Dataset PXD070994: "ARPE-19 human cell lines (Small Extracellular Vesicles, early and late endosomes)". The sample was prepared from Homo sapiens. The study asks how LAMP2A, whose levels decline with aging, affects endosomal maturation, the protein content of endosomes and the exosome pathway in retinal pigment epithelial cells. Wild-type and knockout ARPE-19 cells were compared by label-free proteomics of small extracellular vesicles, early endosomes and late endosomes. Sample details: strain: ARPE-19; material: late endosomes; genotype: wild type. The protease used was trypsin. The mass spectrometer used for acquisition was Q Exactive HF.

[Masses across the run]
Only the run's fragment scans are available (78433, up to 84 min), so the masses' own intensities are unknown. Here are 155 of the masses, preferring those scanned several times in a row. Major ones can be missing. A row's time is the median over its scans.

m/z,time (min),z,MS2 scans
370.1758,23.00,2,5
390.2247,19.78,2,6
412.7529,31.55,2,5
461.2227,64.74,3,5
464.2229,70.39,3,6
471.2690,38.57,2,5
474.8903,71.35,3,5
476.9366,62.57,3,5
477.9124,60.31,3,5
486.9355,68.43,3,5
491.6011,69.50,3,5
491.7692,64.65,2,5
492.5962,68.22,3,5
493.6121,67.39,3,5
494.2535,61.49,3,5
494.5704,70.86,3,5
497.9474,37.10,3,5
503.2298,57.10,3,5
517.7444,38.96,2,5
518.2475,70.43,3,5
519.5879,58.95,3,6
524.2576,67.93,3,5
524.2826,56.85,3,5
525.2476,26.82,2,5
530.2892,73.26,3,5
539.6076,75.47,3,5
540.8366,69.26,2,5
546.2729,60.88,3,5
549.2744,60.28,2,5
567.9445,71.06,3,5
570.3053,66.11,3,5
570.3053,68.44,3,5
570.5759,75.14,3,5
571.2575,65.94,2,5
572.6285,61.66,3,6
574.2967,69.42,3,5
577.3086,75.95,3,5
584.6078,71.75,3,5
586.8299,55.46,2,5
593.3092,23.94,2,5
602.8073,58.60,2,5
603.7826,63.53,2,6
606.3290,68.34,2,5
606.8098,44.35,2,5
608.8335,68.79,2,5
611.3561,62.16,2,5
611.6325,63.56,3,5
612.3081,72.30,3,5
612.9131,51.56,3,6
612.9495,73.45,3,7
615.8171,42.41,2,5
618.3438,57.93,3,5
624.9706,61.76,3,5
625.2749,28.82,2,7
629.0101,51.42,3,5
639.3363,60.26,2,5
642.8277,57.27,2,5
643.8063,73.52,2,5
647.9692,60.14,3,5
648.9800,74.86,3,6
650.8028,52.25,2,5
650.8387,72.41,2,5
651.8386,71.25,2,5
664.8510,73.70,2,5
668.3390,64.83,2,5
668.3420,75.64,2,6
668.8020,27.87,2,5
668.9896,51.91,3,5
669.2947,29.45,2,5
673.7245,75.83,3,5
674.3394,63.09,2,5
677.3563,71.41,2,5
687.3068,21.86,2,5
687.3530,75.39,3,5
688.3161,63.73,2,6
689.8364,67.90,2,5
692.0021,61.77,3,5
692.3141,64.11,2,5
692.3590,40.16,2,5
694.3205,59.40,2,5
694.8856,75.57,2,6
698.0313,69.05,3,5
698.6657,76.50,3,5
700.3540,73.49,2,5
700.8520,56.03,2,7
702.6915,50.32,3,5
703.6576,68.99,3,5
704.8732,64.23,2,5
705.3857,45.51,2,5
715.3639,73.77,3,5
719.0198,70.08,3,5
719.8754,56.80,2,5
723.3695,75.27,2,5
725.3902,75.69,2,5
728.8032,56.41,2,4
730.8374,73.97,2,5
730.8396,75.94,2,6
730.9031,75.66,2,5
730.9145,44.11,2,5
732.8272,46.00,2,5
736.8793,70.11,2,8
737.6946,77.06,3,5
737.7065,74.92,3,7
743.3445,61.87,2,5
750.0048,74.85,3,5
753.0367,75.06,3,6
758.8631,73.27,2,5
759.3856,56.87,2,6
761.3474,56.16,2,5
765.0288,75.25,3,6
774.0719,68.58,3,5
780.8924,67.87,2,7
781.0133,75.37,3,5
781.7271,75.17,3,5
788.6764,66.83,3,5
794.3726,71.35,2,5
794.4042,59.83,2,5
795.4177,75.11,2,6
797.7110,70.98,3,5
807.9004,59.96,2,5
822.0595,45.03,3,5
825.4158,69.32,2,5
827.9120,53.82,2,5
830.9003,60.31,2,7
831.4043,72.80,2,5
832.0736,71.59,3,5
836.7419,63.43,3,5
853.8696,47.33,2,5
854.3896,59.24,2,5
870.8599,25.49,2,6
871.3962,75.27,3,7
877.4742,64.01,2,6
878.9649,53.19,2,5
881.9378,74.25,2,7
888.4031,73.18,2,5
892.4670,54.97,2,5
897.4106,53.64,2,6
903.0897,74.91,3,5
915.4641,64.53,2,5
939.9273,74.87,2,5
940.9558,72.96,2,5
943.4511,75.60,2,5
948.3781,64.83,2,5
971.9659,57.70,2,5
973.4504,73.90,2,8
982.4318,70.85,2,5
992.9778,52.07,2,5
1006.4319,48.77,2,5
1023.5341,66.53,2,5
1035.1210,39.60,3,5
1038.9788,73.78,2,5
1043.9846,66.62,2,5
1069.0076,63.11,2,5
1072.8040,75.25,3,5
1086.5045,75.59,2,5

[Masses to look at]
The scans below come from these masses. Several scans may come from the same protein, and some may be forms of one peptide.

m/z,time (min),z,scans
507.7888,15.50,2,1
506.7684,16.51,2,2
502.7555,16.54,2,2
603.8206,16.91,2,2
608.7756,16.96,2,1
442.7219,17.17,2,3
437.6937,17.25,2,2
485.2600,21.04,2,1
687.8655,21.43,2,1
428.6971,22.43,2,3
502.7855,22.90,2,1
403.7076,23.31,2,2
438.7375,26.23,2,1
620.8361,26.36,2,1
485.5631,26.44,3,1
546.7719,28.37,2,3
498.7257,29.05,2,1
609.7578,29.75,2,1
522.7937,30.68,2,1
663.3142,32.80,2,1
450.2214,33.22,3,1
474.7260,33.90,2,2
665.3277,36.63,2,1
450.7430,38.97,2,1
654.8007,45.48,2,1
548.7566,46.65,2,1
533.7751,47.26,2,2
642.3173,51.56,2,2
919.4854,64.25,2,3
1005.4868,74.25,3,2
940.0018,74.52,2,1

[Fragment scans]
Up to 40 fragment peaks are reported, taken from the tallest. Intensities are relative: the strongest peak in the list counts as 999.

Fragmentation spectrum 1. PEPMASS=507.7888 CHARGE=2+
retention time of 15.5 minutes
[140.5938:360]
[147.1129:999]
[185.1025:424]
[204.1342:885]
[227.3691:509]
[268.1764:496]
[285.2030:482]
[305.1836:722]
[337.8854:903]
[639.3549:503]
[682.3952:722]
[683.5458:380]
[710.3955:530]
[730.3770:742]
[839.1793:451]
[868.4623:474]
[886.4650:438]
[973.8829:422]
Assignment: KRPGAEATGK
Match confidence: 99%
From: Ephrin type-B receptor 4 (EPHB4, P54760)
Matched peaks:
y1 147.1129
y2 204.1342
b2-NH3 268.1764
b2 285.2030
y3 305.1836
b6 639.3549
a7 682.3952
b7 710.3955
y8 730.3770
b9 868.4623
y9 886.4650

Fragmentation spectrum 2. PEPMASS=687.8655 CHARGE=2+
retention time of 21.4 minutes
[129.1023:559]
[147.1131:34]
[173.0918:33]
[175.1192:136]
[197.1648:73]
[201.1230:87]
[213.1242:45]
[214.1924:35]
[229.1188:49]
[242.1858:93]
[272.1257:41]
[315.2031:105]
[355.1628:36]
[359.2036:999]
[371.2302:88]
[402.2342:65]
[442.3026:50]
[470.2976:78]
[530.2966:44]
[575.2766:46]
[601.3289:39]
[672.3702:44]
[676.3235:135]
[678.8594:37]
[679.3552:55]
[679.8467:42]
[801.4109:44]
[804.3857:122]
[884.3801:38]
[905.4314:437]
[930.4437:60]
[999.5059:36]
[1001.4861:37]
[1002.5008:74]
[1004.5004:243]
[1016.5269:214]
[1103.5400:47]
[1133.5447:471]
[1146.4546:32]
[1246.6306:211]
Assignment: KLEVTQTTDPSR
Match confidence: 99%
From: a variant or close relative of Seizure 6-like protein 2 (SEZ6L2, Q6UXD5)
Matched peaks:
y1 175.1192
VT internal 201.1230
a2 214.1924
EV internal 229.1188
b2 242.1858
y3 359.2036
b3 371.2302
a4 442.3026
b4 470.2976
y5 575.2766
y6 676.3235
precursor-H2O^2 678.8594
precursor-NH3^2 679.3552
y7 804.3857
y8 905.4314
b9-NH3 999.5059
y9 1004.5004
b9 1016.5269
y10 1133.5447
y11 1246.6306
Apparently also in the isolation window: GDVTAEEAAGASPAK, 2+, precursor 687.33. Ions: y1 147.1131, b3 272.1257, y3 315.2031, y4 402.2342, y6 530.2966, y7 601.3289, y8 672.3702, y9 801.4109, y11 1001.4861

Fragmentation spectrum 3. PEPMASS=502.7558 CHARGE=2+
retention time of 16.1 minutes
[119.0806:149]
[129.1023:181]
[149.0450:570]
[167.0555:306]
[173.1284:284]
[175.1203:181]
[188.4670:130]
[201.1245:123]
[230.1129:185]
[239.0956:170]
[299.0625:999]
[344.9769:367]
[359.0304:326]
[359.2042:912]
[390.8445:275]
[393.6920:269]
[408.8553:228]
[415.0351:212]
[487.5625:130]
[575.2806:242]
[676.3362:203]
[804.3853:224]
Relative to scan 2, the neutral mass is about 370.22 Da lighter. Shared peaks include that scan's y1, y3, y5, y6 and y7.
Assignment: VTQTTDPSR
Match confidence: 99%
From: Seizure 6-like protein 2 (SEZ6L2, Q6UXD5)
Matched peaks:
a2 173.1284
y1 175.1203
b2 201.1245
y3 359.2042
y7-H2O^2 393.6920
y5 575.2806
y6 676.3362
y7 804.3853

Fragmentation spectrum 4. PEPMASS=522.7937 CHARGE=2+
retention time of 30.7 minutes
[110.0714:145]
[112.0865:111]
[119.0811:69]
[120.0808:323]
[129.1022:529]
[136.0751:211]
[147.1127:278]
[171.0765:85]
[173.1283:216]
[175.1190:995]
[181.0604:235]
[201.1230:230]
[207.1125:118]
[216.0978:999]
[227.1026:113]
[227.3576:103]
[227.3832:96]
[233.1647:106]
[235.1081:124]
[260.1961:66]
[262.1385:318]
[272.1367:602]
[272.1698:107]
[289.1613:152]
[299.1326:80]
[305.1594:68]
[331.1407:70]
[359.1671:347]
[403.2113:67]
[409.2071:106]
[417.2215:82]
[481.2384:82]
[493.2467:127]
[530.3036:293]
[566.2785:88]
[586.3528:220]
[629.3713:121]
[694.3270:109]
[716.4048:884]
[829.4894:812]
Assignment: SQISVLQNR
Match confidence: 99%
From: Alpha-mannosidase 2x (MAN2A2, P49641)
Matched peaks:
immonium R-NH3 112.0865
IS-CO internal 173.1283
y1 175.1190
IS internal 201.1230
b2 216.0978
y2-NH3 272.1367
y2 289.1613
y3 417.2215
y4 530.3036
y5 629.3713
y6 716.4048
y7 829.4894

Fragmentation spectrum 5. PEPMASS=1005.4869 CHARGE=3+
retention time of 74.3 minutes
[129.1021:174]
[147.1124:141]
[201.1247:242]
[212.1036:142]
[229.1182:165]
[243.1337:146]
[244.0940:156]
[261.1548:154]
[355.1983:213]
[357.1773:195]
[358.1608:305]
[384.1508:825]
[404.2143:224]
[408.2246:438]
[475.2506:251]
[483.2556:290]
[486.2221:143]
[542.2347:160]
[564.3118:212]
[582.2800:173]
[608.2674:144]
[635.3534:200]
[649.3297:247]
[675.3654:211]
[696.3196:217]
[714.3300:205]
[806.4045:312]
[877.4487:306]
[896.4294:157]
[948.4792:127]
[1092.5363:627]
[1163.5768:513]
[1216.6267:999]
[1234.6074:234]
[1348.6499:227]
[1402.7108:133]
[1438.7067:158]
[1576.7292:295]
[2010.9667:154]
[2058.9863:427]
Assignment: EVELNELEPEKQPMNAASGAAMSLAGAEK
Match confidence: 99%
From: Amino acid transporter heavy chain SLC3A2 (SLC3A2, P08195)
Matched peaks:
y1-H2O 129.1021
y1 147.1124
a2 201.1247
b2 229.1182
EL internal 243.1337
NE internal 244.0940
PEK internal 355.1983
ELN internal 357.1773
b3 358.1608
y4 404.2143
y5 475.2506
PEKQ internal 483.2556
ELNE internal 486.2221
y7 675.3654
b6-H2O 696.3196
b6 714.3300
y8 806.4045
y9 877.4487
y10 948.4792
y12 1092.5363
y13 1163.5768
y14 1234.6074
y15 1348.6499
b12 1438.7067
y17 1576.7292
y21 2058.9863

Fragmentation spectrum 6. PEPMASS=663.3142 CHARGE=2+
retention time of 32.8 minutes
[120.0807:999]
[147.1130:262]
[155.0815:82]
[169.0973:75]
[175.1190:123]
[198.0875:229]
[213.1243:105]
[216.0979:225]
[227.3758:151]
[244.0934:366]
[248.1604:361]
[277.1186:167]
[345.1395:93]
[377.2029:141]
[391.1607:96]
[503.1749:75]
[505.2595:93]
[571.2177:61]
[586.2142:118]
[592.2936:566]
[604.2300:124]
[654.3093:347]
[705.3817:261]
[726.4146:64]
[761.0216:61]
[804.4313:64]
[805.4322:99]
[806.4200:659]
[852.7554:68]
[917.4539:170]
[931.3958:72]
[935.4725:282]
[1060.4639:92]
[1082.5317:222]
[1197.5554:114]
Assignment: QDFETLSQETK
Match confidence: 99%
From: Early endosome antigen 1 (EEA1, Q15075)
Matched peaks:
immonium F 120.0807
y1 147.1130
a2 216.0979
b2 244.0934
y2 248.1604
FE internal 277.1186
SQE internal 345.1395
y3 377.2029
b3 391.1607
b4-NH3 503.1749
y4 505.2595
y5 592.2936
b5-NH3 604.2300
precursor-H2O^2 654.3093
y6 705.3817
y7 806.4200
y8-H2O 917.4539
y8 935.4725
b9-H2O 1060.4639
y9 1082.5317
y10 1197.5554

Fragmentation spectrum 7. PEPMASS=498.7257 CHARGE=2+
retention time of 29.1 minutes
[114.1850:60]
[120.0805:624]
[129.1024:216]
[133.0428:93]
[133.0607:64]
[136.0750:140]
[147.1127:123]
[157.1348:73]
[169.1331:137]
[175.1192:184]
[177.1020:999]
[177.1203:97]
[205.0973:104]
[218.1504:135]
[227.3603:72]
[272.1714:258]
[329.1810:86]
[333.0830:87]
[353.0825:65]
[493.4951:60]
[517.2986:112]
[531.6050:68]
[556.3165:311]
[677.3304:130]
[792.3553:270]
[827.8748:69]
Assignment: GFDC[Carbamidomethyl]GLEAK
Match confidence: 99%
From: Alpha-mannosidase 2x (MAN2A2, P49641)
Matched peaks:
immonium F 120.0805
y1-H2O 129.1024
immonium C(cam) 133.0428
y1 147.1127
a2 177.1020
b2 205.0973
y2 218.1504
y3-H2O 329.1810
y5 517.2986
y6 677.3304
y7 792.3553

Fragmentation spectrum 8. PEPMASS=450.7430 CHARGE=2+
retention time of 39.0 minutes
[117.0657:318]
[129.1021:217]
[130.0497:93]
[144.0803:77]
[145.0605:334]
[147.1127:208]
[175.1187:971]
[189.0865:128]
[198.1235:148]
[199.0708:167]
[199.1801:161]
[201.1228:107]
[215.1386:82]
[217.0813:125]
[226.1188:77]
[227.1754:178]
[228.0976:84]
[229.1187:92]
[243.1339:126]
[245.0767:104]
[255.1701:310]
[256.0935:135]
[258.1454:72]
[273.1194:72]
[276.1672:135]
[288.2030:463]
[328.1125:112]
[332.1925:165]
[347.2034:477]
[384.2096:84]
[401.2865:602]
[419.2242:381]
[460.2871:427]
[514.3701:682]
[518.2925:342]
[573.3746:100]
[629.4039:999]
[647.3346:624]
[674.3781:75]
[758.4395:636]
Assignment: ESE[Dehydrated]LLATR
Match confidence: 85%
Other candidates: another sequence or form 15%
From: Early endosome antigen 1 (EEA1, Q15075) (or a close relative)
Matched peaks:
y1 175.1187
a2 189.0865
b2-H2O 199.0708
b2 217.0813
y2 276.1672
b3 328.1125
y3 347.2034
y4 460.2871
y5 573.3746

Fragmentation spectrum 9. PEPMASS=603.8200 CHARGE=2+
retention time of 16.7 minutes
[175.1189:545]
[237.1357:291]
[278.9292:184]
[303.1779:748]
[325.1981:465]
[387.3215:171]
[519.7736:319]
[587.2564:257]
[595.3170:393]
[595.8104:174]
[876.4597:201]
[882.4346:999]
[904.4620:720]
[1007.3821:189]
Assignment: APRPAPGGAEQR
Match confidence: 70%
Other candidates: another sequence or form 30%
From: Endonuclease domain-containing 1 protein (ENDOD1, O94919), if the peptide is right
Matched peaks:
y1 175.1189
y2 303.1779
b3 325.1981
y10^2 519.7736
y9 882.4346
b10 904.4620

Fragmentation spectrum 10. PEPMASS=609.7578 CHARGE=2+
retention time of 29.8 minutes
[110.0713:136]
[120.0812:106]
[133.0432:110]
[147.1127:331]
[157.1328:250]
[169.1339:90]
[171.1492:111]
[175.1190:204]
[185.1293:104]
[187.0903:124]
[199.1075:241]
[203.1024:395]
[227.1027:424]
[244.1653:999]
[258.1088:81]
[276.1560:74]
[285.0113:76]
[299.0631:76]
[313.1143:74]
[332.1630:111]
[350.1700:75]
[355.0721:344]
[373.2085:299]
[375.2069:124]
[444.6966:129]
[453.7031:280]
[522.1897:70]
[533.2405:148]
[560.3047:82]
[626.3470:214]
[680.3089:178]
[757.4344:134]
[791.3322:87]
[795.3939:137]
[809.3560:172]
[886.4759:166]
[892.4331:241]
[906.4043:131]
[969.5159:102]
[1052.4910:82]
Assignment: [Gln->pyro-Glu]-QSNPEFC[Carbamidomethyl]PEK
Match confidence: 99%
From: Transmembrane protein 248 (TMEM248, Q9NWD8)
Matched peaks:
immonium F 120.0812
immonium C(cam) 133.0432
y1 147.1127
y2 276.1560
b3 313.1143
y3 373.2085
y7-H2O^2 444.6966
y7^2 453.7031
b5-NH3 522.1897
y4 533.2405
y5 680.3089
y6 809.3560
y7 906.4043

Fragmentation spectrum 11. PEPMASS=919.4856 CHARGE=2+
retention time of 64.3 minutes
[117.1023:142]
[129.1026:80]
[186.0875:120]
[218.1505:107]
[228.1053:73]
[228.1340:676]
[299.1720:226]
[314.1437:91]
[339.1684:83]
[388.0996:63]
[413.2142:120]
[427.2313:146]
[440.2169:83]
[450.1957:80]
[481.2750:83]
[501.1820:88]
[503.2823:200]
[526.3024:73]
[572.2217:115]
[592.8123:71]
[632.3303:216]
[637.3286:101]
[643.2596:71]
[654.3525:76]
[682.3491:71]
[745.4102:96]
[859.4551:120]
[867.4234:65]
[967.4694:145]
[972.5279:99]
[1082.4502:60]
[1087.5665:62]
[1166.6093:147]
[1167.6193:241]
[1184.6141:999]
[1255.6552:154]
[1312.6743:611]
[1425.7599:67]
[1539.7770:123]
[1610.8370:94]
Assignment: VQANLGAPDINIEGLDAK
Match confidence: 99%
From: Neuroblast differentiation-associated protein AHNAK (AHNAK, Q09666)
Matched peaks:
y1-H2O 129.1026
AN internal 186.0875
y2 218.1505
b2 228.1340
b3 299.1720
QAN internal 314.1437
b4 413.2142
QANL internal 427.2313
PDIN internal 440.2169
y5 503.2823
b5 526.3024
y11^2 592.8123
y6 632.3303
b7-NH3 637.3286
b7 654.3525
y7 745.4102
y8 859.4551
y9 972.5279
y10 1087.5665
y11-H2O 1166.6093
y11 1184.6141
y12 1255.6552
y13 1312.6743
y14 1425.7599
y16 1610.8370

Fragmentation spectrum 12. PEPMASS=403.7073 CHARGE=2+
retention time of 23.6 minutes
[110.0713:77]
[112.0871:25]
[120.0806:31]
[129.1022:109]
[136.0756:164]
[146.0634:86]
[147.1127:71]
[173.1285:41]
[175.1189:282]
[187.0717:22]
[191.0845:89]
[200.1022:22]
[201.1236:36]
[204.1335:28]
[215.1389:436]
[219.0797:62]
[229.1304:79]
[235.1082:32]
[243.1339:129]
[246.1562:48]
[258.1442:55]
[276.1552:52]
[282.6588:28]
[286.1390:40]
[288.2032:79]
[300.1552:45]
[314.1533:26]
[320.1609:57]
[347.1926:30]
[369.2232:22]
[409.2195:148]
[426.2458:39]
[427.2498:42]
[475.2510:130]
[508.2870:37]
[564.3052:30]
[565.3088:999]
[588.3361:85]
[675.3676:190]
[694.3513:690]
Against scan 5, the neutral mass is about 2208.04 Da lighter. The peaks in common include that scan's y1, y5 and y7.
Assignment: MSLAGAEK
Match confidence: 99%
From: Amino acid transporter heavy chain SLC3A2 (SLC3A2, P08195)
Matched peaks:
y1-H2O 129.1022
y1 147.1127
a2 191.0845
b2 219.0797
y2-H2O 258.1442
y2 276.1552
b3-H2O 314.1533
y3 347.1926
y5 475.2510
y6 588.3361
y7 675.3676

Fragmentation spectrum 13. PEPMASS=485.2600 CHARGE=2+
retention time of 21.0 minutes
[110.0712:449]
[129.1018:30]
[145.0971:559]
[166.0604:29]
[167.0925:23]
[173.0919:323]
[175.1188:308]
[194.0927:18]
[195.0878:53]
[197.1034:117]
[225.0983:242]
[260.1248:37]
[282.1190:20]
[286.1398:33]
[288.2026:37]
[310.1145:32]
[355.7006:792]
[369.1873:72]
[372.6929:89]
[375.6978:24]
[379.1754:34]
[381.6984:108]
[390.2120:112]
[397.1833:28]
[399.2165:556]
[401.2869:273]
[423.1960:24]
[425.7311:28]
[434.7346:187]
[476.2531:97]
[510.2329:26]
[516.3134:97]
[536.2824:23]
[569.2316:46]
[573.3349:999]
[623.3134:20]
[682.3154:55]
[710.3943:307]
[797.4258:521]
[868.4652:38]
Assignment: TASHGDLIR
Match confidence: 99%
From: Seizure 6-like protein 2 (SEZ6L2, Q6UXD5)
Matched peaks:
immonium H 110.0712
a2 145.0971
HG-CO internal 167.0925
b2 173.0919
y1 175.1188
HG internal 195.0878
SH-CO internal 197.1034
SH internal 225.0983
b3 260.1248
SHG internal 282.1190
GDL internal 286.1398
y2 288.2026
HGD internal 310.1145
y6^2 355.7006
a4 369.1873
b4-H2O 379.1754
y7-H2O^2 390.2120
b4 397.1833
y7^2 399.2165
y3 401.2869
HGDL internal 423.1960
y8-H2O^2 425.7311
y8^2 434.7346
precursor-H2O^2 476.2531
y4 516.3134
b6 569.2316
y5 573.3349
b7 682.3154
y6 710.3943
y7 797.4258
y8 868.4652

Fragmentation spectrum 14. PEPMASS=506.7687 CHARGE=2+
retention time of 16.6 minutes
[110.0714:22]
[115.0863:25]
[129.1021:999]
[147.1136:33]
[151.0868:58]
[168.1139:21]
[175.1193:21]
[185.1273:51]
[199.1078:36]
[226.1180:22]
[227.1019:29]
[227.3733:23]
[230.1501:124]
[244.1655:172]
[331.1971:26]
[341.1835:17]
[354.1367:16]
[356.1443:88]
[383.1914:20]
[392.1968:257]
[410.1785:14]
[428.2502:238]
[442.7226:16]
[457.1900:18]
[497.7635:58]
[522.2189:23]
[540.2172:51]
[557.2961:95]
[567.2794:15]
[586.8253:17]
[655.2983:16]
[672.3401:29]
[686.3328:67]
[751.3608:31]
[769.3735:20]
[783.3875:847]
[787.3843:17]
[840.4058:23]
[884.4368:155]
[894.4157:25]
Assignment: KTPEEPSPK
Match confidence: 99%
From: GDP-fucose transporter 1 (SLC35C1, Q96A29)
Matched peaks:
y1-H2O 129.1021
y1 147.1136
TP internal 199.1078
PE internal 227.1019
b2 230.1501
y2 244.1655
y3 331.1971
PEE internal 356.1443
y7-H2O^2 383.1914
y7^2 392.1968
y4 428.2502
y8^2 442.7226
TPEE internal 457.1900
precursor-H2O^2 497.7635
y5 557.2961
b5-H2O 567.2794
y6 686.3328
b7-H2O 751.3608
b7 769.3735
y7 783.3875
y8 884.4368

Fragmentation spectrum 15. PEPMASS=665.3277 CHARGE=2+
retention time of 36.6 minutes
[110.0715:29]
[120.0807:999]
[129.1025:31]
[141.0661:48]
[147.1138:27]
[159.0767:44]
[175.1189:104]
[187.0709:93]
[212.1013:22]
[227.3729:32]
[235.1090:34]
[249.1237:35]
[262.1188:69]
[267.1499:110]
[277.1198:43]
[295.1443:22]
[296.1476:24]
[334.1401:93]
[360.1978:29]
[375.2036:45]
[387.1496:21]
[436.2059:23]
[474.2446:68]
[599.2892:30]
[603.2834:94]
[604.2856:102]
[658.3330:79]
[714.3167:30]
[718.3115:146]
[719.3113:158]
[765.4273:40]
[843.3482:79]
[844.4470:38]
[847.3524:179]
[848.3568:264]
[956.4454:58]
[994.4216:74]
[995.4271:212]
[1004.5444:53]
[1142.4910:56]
Assignment: GDVDVSVPEVEGK
Match confidence: 45%
Other candidates: another sequence or form 55%
From: Neuroblast differentiation-associated protein AHNAK (AHNAK, Q09666), if the peptide is right
Matched peaks:
y1-H2O 129.1025
y1 147.1138
b4 387.1496
y6 658.3330
y8 844.4470
Apparently also in the isolation window: ADFFEDENGQR, 2+, precursor 664.28. Ions: y1 175.1189, b2 187.0709, b3 334.1401, y3 360.1978, y4 474.2446, y5 603.2834, y6 718.3115, y7 847.3524, y8 994.4216

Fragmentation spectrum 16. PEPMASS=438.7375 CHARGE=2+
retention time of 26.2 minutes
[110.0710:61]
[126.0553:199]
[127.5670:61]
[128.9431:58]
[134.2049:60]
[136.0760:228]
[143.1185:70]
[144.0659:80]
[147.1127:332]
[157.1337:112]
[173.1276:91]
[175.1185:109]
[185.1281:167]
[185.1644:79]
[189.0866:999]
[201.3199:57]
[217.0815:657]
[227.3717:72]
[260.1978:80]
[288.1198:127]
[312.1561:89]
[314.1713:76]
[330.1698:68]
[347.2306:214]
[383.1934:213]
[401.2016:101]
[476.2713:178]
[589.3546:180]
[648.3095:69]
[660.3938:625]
Assignment: SEALESIK
Match confidence: 99%
From: Early endosome antigen 1 (EEA1, Q15075)
Matched peaks:
y1 147.1127
AL-CO internal 157.1337
AL internal 185.1281
a2 189.0866
b2 217.0815
y2 260.1978
b3 288.1198
EAL internal 314.1713
y3 347.2306
b4-H2O 383.1934
b4 401.2016
y4 476.2713
y5 589.3546
y6 660.3938

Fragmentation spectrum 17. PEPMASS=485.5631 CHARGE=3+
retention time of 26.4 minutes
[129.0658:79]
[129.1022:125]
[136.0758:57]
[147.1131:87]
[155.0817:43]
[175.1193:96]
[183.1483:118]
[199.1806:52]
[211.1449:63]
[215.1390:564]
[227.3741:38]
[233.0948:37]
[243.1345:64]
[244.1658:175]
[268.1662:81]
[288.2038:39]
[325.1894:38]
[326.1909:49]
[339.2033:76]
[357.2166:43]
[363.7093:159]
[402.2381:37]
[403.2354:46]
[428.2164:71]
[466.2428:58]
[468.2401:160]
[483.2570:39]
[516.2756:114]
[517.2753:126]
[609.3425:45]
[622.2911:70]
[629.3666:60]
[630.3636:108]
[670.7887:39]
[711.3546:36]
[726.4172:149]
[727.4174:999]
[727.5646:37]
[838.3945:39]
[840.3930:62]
Assignment: no peptide assigned

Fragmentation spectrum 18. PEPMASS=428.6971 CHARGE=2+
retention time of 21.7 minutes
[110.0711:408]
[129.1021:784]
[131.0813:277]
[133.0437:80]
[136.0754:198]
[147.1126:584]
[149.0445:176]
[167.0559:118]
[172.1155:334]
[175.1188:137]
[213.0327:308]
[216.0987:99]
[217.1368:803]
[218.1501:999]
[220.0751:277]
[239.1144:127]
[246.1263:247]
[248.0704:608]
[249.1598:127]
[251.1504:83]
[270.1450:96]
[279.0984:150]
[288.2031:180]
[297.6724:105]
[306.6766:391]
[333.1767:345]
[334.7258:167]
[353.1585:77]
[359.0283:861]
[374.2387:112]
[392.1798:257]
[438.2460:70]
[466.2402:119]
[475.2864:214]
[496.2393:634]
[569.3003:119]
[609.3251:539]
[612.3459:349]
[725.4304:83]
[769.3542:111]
Assignment: SC[Carbamidomethyl]IYDAK
Match confidence: 99%
From: P2X purinoceptor 4 (P2RX4, Q99571)
Matched peaks:
y1-H2O 129.1021
immonium C(cam) 133.0437
immonium Y 136.0754
y1 147.1126
y2 218.1501
a2 220.0751
b2 248.0704
y3 333.1767
IYD internal 392.1798
y4 496.2393
y5 609.3251
y6 769.3542

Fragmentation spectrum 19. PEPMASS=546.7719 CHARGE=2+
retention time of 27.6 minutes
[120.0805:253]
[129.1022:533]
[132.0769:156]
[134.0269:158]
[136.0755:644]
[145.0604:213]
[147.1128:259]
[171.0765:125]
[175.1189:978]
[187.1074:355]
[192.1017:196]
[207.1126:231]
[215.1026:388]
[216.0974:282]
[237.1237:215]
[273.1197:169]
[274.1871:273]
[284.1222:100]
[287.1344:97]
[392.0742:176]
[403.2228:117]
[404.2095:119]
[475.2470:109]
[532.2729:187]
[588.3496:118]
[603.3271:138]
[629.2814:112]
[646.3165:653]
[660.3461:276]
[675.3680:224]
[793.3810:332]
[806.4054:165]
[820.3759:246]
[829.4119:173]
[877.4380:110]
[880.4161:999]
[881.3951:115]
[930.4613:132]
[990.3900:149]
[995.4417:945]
Against scan 12, the neutral mass is about 286.13 Da heavier. Recurring here: that scan's y1, y5 and y7.
Assignment: SGAAMSLAGAEK
Match confidence: 99%
From: Amino acid transporter heavy chain SLC3A2 (SLC3A2, P08195)
Matched peaks:
y1-H2O 129.1022
b2 145.0604
y1 147.1128
b3 216.0974
b4 287.1344
y4 404.2095
y5 475.2470
y7 675.3680
y8 806.4054
y9 877.4380
y10-H2O 930.4613

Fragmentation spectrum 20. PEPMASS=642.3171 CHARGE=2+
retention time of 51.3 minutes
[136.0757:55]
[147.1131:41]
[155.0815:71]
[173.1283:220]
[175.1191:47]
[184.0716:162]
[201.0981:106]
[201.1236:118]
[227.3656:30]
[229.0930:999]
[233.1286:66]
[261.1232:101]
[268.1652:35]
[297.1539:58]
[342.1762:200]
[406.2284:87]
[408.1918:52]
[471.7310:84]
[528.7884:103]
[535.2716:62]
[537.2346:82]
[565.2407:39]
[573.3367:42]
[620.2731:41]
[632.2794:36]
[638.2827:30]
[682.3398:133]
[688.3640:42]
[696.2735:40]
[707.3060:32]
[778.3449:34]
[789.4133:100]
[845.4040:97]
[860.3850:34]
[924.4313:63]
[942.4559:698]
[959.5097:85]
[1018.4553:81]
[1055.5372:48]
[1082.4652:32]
Assignment: NNIPYFETSAK
Match confidence: 99%
From: Ras-related protein Rab-7a (RAB7A, P51149)
Matched peaks:
immonium Y 136.0757
y1 147.1131
a2 201.0981
y2-NH3 201.1236
b2 229.0930
PY-CO internal 233.1286
PY internal 261.1232
b3 342.1762
y4 406.2284
PYF internal 408.1918
y8^2 471.7310
y5 535.2716
PYFE internal 537.2346
PYFET internal 638.2827
y6 682.3398
y7 845.4040
b7-H2O 860.3850
y8 942.4559
y9 1055.5372
Apparently also in the isolation window: DIPGLTDTTVPR, 2+, precursor 642.84. Ions: y1 175.1191, y5 573.3367, y6 688.3640, y7 789.4133, y9 959.5097

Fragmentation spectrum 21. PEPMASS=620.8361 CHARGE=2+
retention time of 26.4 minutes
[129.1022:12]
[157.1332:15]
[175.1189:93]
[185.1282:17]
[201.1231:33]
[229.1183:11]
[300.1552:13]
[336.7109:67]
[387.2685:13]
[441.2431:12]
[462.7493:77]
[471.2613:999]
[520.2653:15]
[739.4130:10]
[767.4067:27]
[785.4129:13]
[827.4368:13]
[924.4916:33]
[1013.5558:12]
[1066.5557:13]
Assignment: LADPGDREVLR
Match confidence: 99%
From: Phospholipid scramblase 3 (PLSCR3, Q9NRY6)
Matched peaks:
a2 157.1332
y1 175.1189
b2 185.1282
EV-CO internal 201.1231
EV internal 229.1183
b3 300.1552
y5^2 336.7109
y3 387.2685
y8-NH3^2 462.7493
y8^2 471.2613
y9-NH3^2 520.2653
y7-NH3 827.4368
y8-NH3 924.4916
b10 1066.5557

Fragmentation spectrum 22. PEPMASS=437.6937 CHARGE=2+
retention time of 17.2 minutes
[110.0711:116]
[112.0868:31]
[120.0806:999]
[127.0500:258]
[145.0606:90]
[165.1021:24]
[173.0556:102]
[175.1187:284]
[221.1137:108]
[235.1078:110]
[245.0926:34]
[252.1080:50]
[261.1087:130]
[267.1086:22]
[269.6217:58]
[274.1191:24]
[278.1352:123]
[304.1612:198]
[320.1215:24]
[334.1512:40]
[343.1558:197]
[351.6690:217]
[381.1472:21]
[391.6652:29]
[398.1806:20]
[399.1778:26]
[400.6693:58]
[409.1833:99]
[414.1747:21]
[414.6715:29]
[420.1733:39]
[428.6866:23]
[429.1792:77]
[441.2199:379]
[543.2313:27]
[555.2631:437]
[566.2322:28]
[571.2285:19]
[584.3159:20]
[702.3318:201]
Assignment: GDFNHER
Match confidence: 99%
From: Sodium/potassium-transporting ATPase subunit beta-1 (ATP1B1, P05026)
Matched peaks:
immonium H 110.0711
immonium R-NH3 112.0868
immonium F 120.0806
a2 145.0606
b2 173.0556
y1 175.1187
NH internal 252.1080
HE internal 267.1086
y4-NH3^2 269.6217
y4^2 278.1352
y2 304.1612
b3 320.1215
y5-NH3^2 343.1558
y5^2 351.6690
FNH internal 399.1778
y6-NH3^2 400.6693
y6^2 409.1833
precursor-H2O^2 428.6866
precursor-NH3^2 429.1792
y3 441.2199
a5 543.2313
y4 555.2631
b5 571.2285
y5 702.3318

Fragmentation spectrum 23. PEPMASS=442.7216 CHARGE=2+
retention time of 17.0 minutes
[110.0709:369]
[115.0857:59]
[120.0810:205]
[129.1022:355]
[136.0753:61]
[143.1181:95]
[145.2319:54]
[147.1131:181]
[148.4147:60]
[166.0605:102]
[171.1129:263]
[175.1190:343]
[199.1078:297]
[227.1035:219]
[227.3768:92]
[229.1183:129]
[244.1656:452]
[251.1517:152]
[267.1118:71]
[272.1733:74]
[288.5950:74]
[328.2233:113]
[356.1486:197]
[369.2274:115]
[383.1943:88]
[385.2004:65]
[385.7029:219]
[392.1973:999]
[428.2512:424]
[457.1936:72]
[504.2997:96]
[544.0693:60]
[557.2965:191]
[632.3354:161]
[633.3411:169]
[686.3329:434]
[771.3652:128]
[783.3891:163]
Against scan 14, this peptide measures about 128.09 Da lighter. The peaks in common include that scan's y1, y2, y4, y5, y6, y7 and y7^2.
Assignment: TPEEPSPK
Match confidence: 99%
From: GDP-fucose transporter 1 (SLC35C1, Q96A29)
Matched peaks:
y1-H2O 129.1022
y1 147.1131
a2 171.1129
b2 199.1078
PE internal 227.1035
y2 244.1656
PEE internal 356.1486
y7-H2O^2 383.1943
y7^2 392.1973
y4 428.2512
b4 457.1936
y5 557.2965
y6 686.3329
y7 783.3891

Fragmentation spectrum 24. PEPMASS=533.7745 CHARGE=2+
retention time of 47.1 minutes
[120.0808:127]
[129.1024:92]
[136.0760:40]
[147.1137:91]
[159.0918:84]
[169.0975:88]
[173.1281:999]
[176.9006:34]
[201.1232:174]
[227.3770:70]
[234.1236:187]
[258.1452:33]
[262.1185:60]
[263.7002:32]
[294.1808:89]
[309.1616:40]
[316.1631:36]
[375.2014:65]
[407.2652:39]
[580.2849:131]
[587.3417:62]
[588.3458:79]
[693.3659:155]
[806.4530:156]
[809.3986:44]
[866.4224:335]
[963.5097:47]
Assignment: SLGSADELFK
Match confidence: 99%
From: Early endosome antigen 1 (EEA1, Q15075)
Matched peaks:
immonium F 120.0808
y1-H2O 129.1024
y1 147.1137
a2 173.1281
b2 201.1232
b3 258.1452
y2 294.1808
y3 407.2652
y7 809.3986
y8 866.4224

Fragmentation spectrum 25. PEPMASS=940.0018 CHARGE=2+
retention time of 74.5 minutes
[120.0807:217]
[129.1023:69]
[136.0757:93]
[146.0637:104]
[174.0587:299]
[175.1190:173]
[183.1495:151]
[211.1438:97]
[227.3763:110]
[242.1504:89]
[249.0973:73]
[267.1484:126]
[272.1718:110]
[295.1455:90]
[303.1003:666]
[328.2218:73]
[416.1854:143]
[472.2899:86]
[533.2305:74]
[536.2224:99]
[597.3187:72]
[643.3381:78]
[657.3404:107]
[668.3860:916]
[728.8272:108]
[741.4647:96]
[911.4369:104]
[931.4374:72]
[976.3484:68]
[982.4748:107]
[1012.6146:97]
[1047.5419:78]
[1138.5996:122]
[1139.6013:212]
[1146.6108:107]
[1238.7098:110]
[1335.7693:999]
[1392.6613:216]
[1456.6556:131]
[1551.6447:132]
Assignment: [Acetyl]-MELQPPEASIAVVSIPR
Match confidence: 99%
From: Amino acid transporter heavy chain SLC3A2 (SLC3A2, P08195)
Matched peaks:
a1 146.0637
b1 174.0587
y1 175.1190
IP-CO internal 183.1495
IP internal 211.1438
LQ internal 242.1504
y2 272.1718
b2 303.1003
b3 416.1854
y4 472.2899
y13^2 668.3860
y7 741.4647
y10 1012.6146
y12 1238.7098
y13 1335.7693

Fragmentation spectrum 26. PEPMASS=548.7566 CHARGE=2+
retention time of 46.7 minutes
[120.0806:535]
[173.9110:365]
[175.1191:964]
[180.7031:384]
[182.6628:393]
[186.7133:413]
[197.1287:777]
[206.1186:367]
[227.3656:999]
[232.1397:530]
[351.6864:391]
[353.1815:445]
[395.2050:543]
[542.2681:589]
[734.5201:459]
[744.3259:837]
Assignment: [Gln->pyro-Glu]-QLQSDFYGR
Match confidence: 99%
From: Early endosome antigen 1 (EEA1, Q15075)
Matched peaks:
immonium F 120.0806
y1 175.1191
a2 197.1287
y2 232.1397
b3 353.1815
y3 395.2050
y4 542.2681
y6 744.3259

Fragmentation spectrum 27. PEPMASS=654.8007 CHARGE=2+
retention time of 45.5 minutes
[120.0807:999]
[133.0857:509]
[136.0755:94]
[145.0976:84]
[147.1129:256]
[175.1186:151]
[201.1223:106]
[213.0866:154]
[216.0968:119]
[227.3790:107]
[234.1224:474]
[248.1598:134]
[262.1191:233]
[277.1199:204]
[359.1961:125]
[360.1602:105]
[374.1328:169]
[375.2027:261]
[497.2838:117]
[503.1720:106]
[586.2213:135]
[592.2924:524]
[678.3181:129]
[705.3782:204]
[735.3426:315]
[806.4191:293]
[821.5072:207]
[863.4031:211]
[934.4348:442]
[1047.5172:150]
Relative to scan 6, this peptide measures about 17.03 Da lighter. Shared peaks include scan 6's y1, y2, y5, y6 and y7. Shifted by that mass: scan 6's b3 to 374.1328.
Assignment: [Gln->pyro-Glu]-QDFETLSQETK
Match confidence: 99%
From: Early endosome antigen 1 (EEA1, Q15075)
Matched peaks:
immonium F 120.0807
y1 147.1129
LS internal 201.1223
SQ internal 216.0968
y2 248.1598
FE internal 277.1199
y3-H2O 359.1961
b3 374.1328
b4 503.1720
b5-H2O 586.2213
y5 592.2924
y6 705.3782
y7 806.4191
Apparently also in the isolation window: NFIAQGPYENR, 2+, precursor 654.82. Ions: y1 175.1186, b2 262.1191, b3 375.2027, y5 678.3181, y6 735.3426, y7 863.4031, y8 934.4348, y9 1047.5172

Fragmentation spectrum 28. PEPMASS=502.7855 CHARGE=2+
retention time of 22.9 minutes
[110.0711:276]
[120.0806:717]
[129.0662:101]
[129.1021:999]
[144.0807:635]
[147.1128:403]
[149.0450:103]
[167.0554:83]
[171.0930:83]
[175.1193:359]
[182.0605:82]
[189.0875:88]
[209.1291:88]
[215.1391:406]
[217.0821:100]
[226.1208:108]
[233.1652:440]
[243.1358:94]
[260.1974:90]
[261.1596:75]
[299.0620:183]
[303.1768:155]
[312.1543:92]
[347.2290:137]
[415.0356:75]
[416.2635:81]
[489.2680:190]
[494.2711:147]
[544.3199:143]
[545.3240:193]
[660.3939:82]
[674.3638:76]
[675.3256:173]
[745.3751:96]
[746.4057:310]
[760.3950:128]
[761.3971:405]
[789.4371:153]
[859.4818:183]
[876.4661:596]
Relative to scan 16, the neutral mass is about 128.10 Da heavier. The peaks in common include that scan's y1, y2, y3 and y6.
Assignment: KSEALESIK
Match confidence: 99%
From: Early endosome antigen 1 (EEA1, Q15075)
Matched peaks:
y1-H2O 129.1021
y1 147.1128
y2 260.1974
y3 347.2290
precursor-NH3^2 494.2711
y6 660.3939
b7 745.3751
y7 789.4371
y8 876.4661

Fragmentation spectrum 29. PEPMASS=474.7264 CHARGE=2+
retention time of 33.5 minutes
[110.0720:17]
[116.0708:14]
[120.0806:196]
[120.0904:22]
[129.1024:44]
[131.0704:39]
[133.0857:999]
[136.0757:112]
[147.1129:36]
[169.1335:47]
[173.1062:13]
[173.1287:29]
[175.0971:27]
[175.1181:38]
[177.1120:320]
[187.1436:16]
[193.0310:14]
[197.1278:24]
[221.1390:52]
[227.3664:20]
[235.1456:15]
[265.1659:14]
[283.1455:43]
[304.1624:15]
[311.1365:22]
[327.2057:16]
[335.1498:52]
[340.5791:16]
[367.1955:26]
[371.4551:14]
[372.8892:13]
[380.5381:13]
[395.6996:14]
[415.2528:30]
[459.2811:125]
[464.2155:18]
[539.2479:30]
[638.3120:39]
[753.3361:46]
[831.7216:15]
Assignment: FYVGDGYK
Match confidence: 95%
From: V-type proton ATPase 116 kDa subunit a 4 (ATP6V0A4, Q9HBG4)
Matched peaks:
immonium F 120.0806
y1-H2O 129.1024
immonium Y 136.0757
y1 147.1129
a2 283.1455
b2 311.1365
y3 367.1955
y4-H2O 464.2155
y5 539.2479
y6 638.3120

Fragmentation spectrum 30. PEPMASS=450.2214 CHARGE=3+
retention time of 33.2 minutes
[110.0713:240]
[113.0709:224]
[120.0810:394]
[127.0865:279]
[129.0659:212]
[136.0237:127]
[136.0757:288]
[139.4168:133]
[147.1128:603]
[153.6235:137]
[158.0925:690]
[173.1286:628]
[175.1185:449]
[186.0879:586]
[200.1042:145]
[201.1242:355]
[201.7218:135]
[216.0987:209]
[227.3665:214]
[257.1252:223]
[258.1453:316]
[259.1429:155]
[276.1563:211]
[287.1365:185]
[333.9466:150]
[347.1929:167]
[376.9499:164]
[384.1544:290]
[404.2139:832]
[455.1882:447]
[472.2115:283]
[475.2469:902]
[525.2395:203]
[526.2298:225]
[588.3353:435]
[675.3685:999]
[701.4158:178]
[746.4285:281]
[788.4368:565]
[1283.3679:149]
Compared with scan 19, this peptide measures about 256.11 Da heavier. Shared peaks include scan 19's y1, y4, y5 and y7. Shifted by that mass: that scan's b3 to 472.2115 (b6 here).
Assignment: NAASGAAMSLAGAEK
Match confidence: 99%
From: Amino acid transporter heavy chain SLC3A2 (SLC3A2, P08195)
Matched peaks:
GA internal 129.0659
y1 147.1128
a2 158.0925
SL-CO internal 173.1286
b2 186.0879
GAA internal 200.1042
SL internal 201.1242
ASG internal 216.0987
b3 257.1252
y2-H2O 258.1453
y2 276.1563
AASG internal 287.1365
y3 347.1929
b5-NH3 384.1544
y4 404.2139
b6-NH3 455.1882
b6 472.2115
y5 475.2469
b7-H2O 525.2395
b7-NH3 526.2298
y6 588.3353
y7 675.3685

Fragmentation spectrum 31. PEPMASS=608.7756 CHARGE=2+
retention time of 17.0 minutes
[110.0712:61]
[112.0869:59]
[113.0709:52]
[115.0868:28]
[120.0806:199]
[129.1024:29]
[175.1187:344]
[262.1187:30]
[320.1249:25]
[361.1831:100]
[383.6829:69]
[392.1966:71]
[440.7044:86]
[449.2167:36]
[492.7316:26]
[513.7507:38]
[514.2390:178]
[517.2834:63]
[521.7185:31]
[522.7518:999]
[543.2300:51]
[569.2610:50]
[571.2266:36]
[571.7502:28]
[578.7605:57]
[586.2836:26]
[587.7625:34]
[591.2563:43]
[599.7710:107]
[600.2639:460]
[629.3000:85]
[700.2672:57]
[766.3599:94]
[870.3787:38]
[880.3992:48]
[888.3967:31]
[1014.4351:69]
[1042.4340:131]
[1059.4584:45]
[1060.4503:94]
Relative to scan 22, the neutral mass is about 342.16 Da heavier. The peaks in common include scan 22's b3, b5 and y1. Shifted by that mass, divided by the ion's charge: scan 22's y4^2 to 449.2167 (y7^2 here), y5^2 to 522.7518 (y8^2 here).
Assignment: GDFNHERGER
Match confidence: 99%
From: Sodium/potassium-transporting ATPase subunit beta-1 (ATP1B1, P05026)
Matched peaks:
immonium H 110.0712
immonium R-NH3 112.0869
immonium F 120.0806
y1 175.1187
FN internal 262.1187
b3 320.1249
y3 361.1831
y6-NH3^2 383.6829
y6^2 392.1966
y7-NH3^2 440.7044
y7^2 449.2167
y8-H2O^2 513.7507
y8-NH3^2 514.2390
y4 517.2834
b9^2 521.7185
y8^2 522.7518
a5 543.2300
b5 571.2266
y9-NH3^2 571.7502
precursor-H2O^2 599.7710
precursor-NH3^2 600.2639
y5-NH3 629.3000
b6 700.2672
y6-NH3 766.3599
y7-NH3 880.3992
a9 1014.4351
b9 1042.4340

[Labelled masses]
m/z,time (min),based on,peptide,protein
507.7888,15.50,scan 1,KRPGAEATGK,EPHB4
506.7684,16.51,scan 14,KTPEEPSPK,SLC35C1
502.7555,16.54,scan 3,VTQTTDPSR,SEZ6L2
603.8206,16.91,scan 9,APRPAPGGAEQR (uncertain),"ENDOD1, if the peptide is right"
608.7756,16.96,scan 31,GDFNHERGER,ATP1B1
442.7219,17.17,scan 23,TPEEPSPK,SLC35C1
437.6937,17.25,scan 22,GDFNHER,ATP1B1
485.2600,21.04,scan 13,TASHGDLIR,SEZ6L2
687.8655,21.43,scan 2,KLEVTQTTDPSR,a variant or close relative of SEZ6L2
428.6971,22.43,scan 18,SC[Carbamidomethyl]IYDAK,P2RX4
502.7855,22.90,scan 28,KSEALESIK,EEA1
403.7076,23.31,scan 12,MSLAGAEK,SLC3A2
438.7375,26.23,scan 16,SEALESIK,EEA1
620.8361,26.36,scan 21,LADPGDREVLR,PLSCR3
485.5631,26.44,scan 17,unassigned,-
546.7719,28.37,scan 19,SGAAMSLAGAEK,SLC3A2
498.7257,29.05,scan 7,GFDC[Carbamidomethyl]GLEAK,MAN2A2
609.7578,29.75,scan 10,[Gln->pyro-Glu]-QSNPEFC[Carbamidomethyl]PEK,TMEM248
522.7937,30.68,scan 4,SQISVLQNR,MAN2A2
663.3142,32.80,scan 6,QDFETLSQETK,EEA1
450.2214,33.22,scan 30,NAASGAAMSLAGAEK,SLC3A2
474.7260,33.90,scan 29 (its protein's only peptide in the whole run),FYVGDGYK,ATP6V0A4 (rests on one peptide)
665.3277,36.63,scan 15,GDVDVSVPEVEGK (only a guess),"AHNAK, if the peptide is right"
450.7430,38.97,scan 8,ESE[Dehydrated]LLATR,EEA1 (or a close relative)
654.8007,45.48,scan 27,[Gln->pyro-Glu]-QDFETLSQETK,EEA1
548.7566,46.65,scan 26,[Gln->pyro-Glu]-QLQSDFYGR,EEA1
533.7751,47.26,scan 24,SLGSADELFK,EEA1
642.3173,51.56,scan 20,NNIPYFETSAK,RAB7A
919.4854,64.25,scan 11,VQANLGAPDINIEGLDAK,AHNAK
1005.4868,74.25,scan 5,EVELNELEPEKQPMNAASGAAMSLAGAEK,SLC3A2
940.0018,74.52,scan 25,[Acetyl]-MELQPPEASIAVVSIPR,SLC3A2

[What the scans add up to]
- Scans 2, 3 and 13: 3 peptides of Seizure 6-like protein 2 (SEZ6L2, Q6UXD5) or of its close relatives.
- Scans 4 and 7: 2 peptides of Alpha-mannosidase 2x (MAN2A2, P49641). These scans cover residues 45-53 and 1080-1088 of its 1150 residues.
- Scans 5, 12, 19, 25 and 30: 5 peptides of Amino acid transporter heavy chain SLC3A2 (SLC3A2, P08195). These scans cover residues 1-17 and 112-140 of its 630 residues.
- Scans 6, 8, 16, 24, 26, 27 and 28: 6 peptides of Early endosome antigen 1 (EEA1, Q15075). These scans cover residues 49-58, 791-799, 814-824 and 1030-1046 of its 1411 residues. 1 of the peptides could also come from a close relative.
- Scans 14 and 23: 2 peptides of GDP-fucose transporter 1 (SLC35C1, Q96A29). These scans cover residues 347-355 of its 364 residues.
- Scans 22 and 31: 2 peptides of Sodium/potassium-transporting ATPase subunit beta-1 (ATP1B1, P05026). These scans cover residues 137-146 of its 303 residues.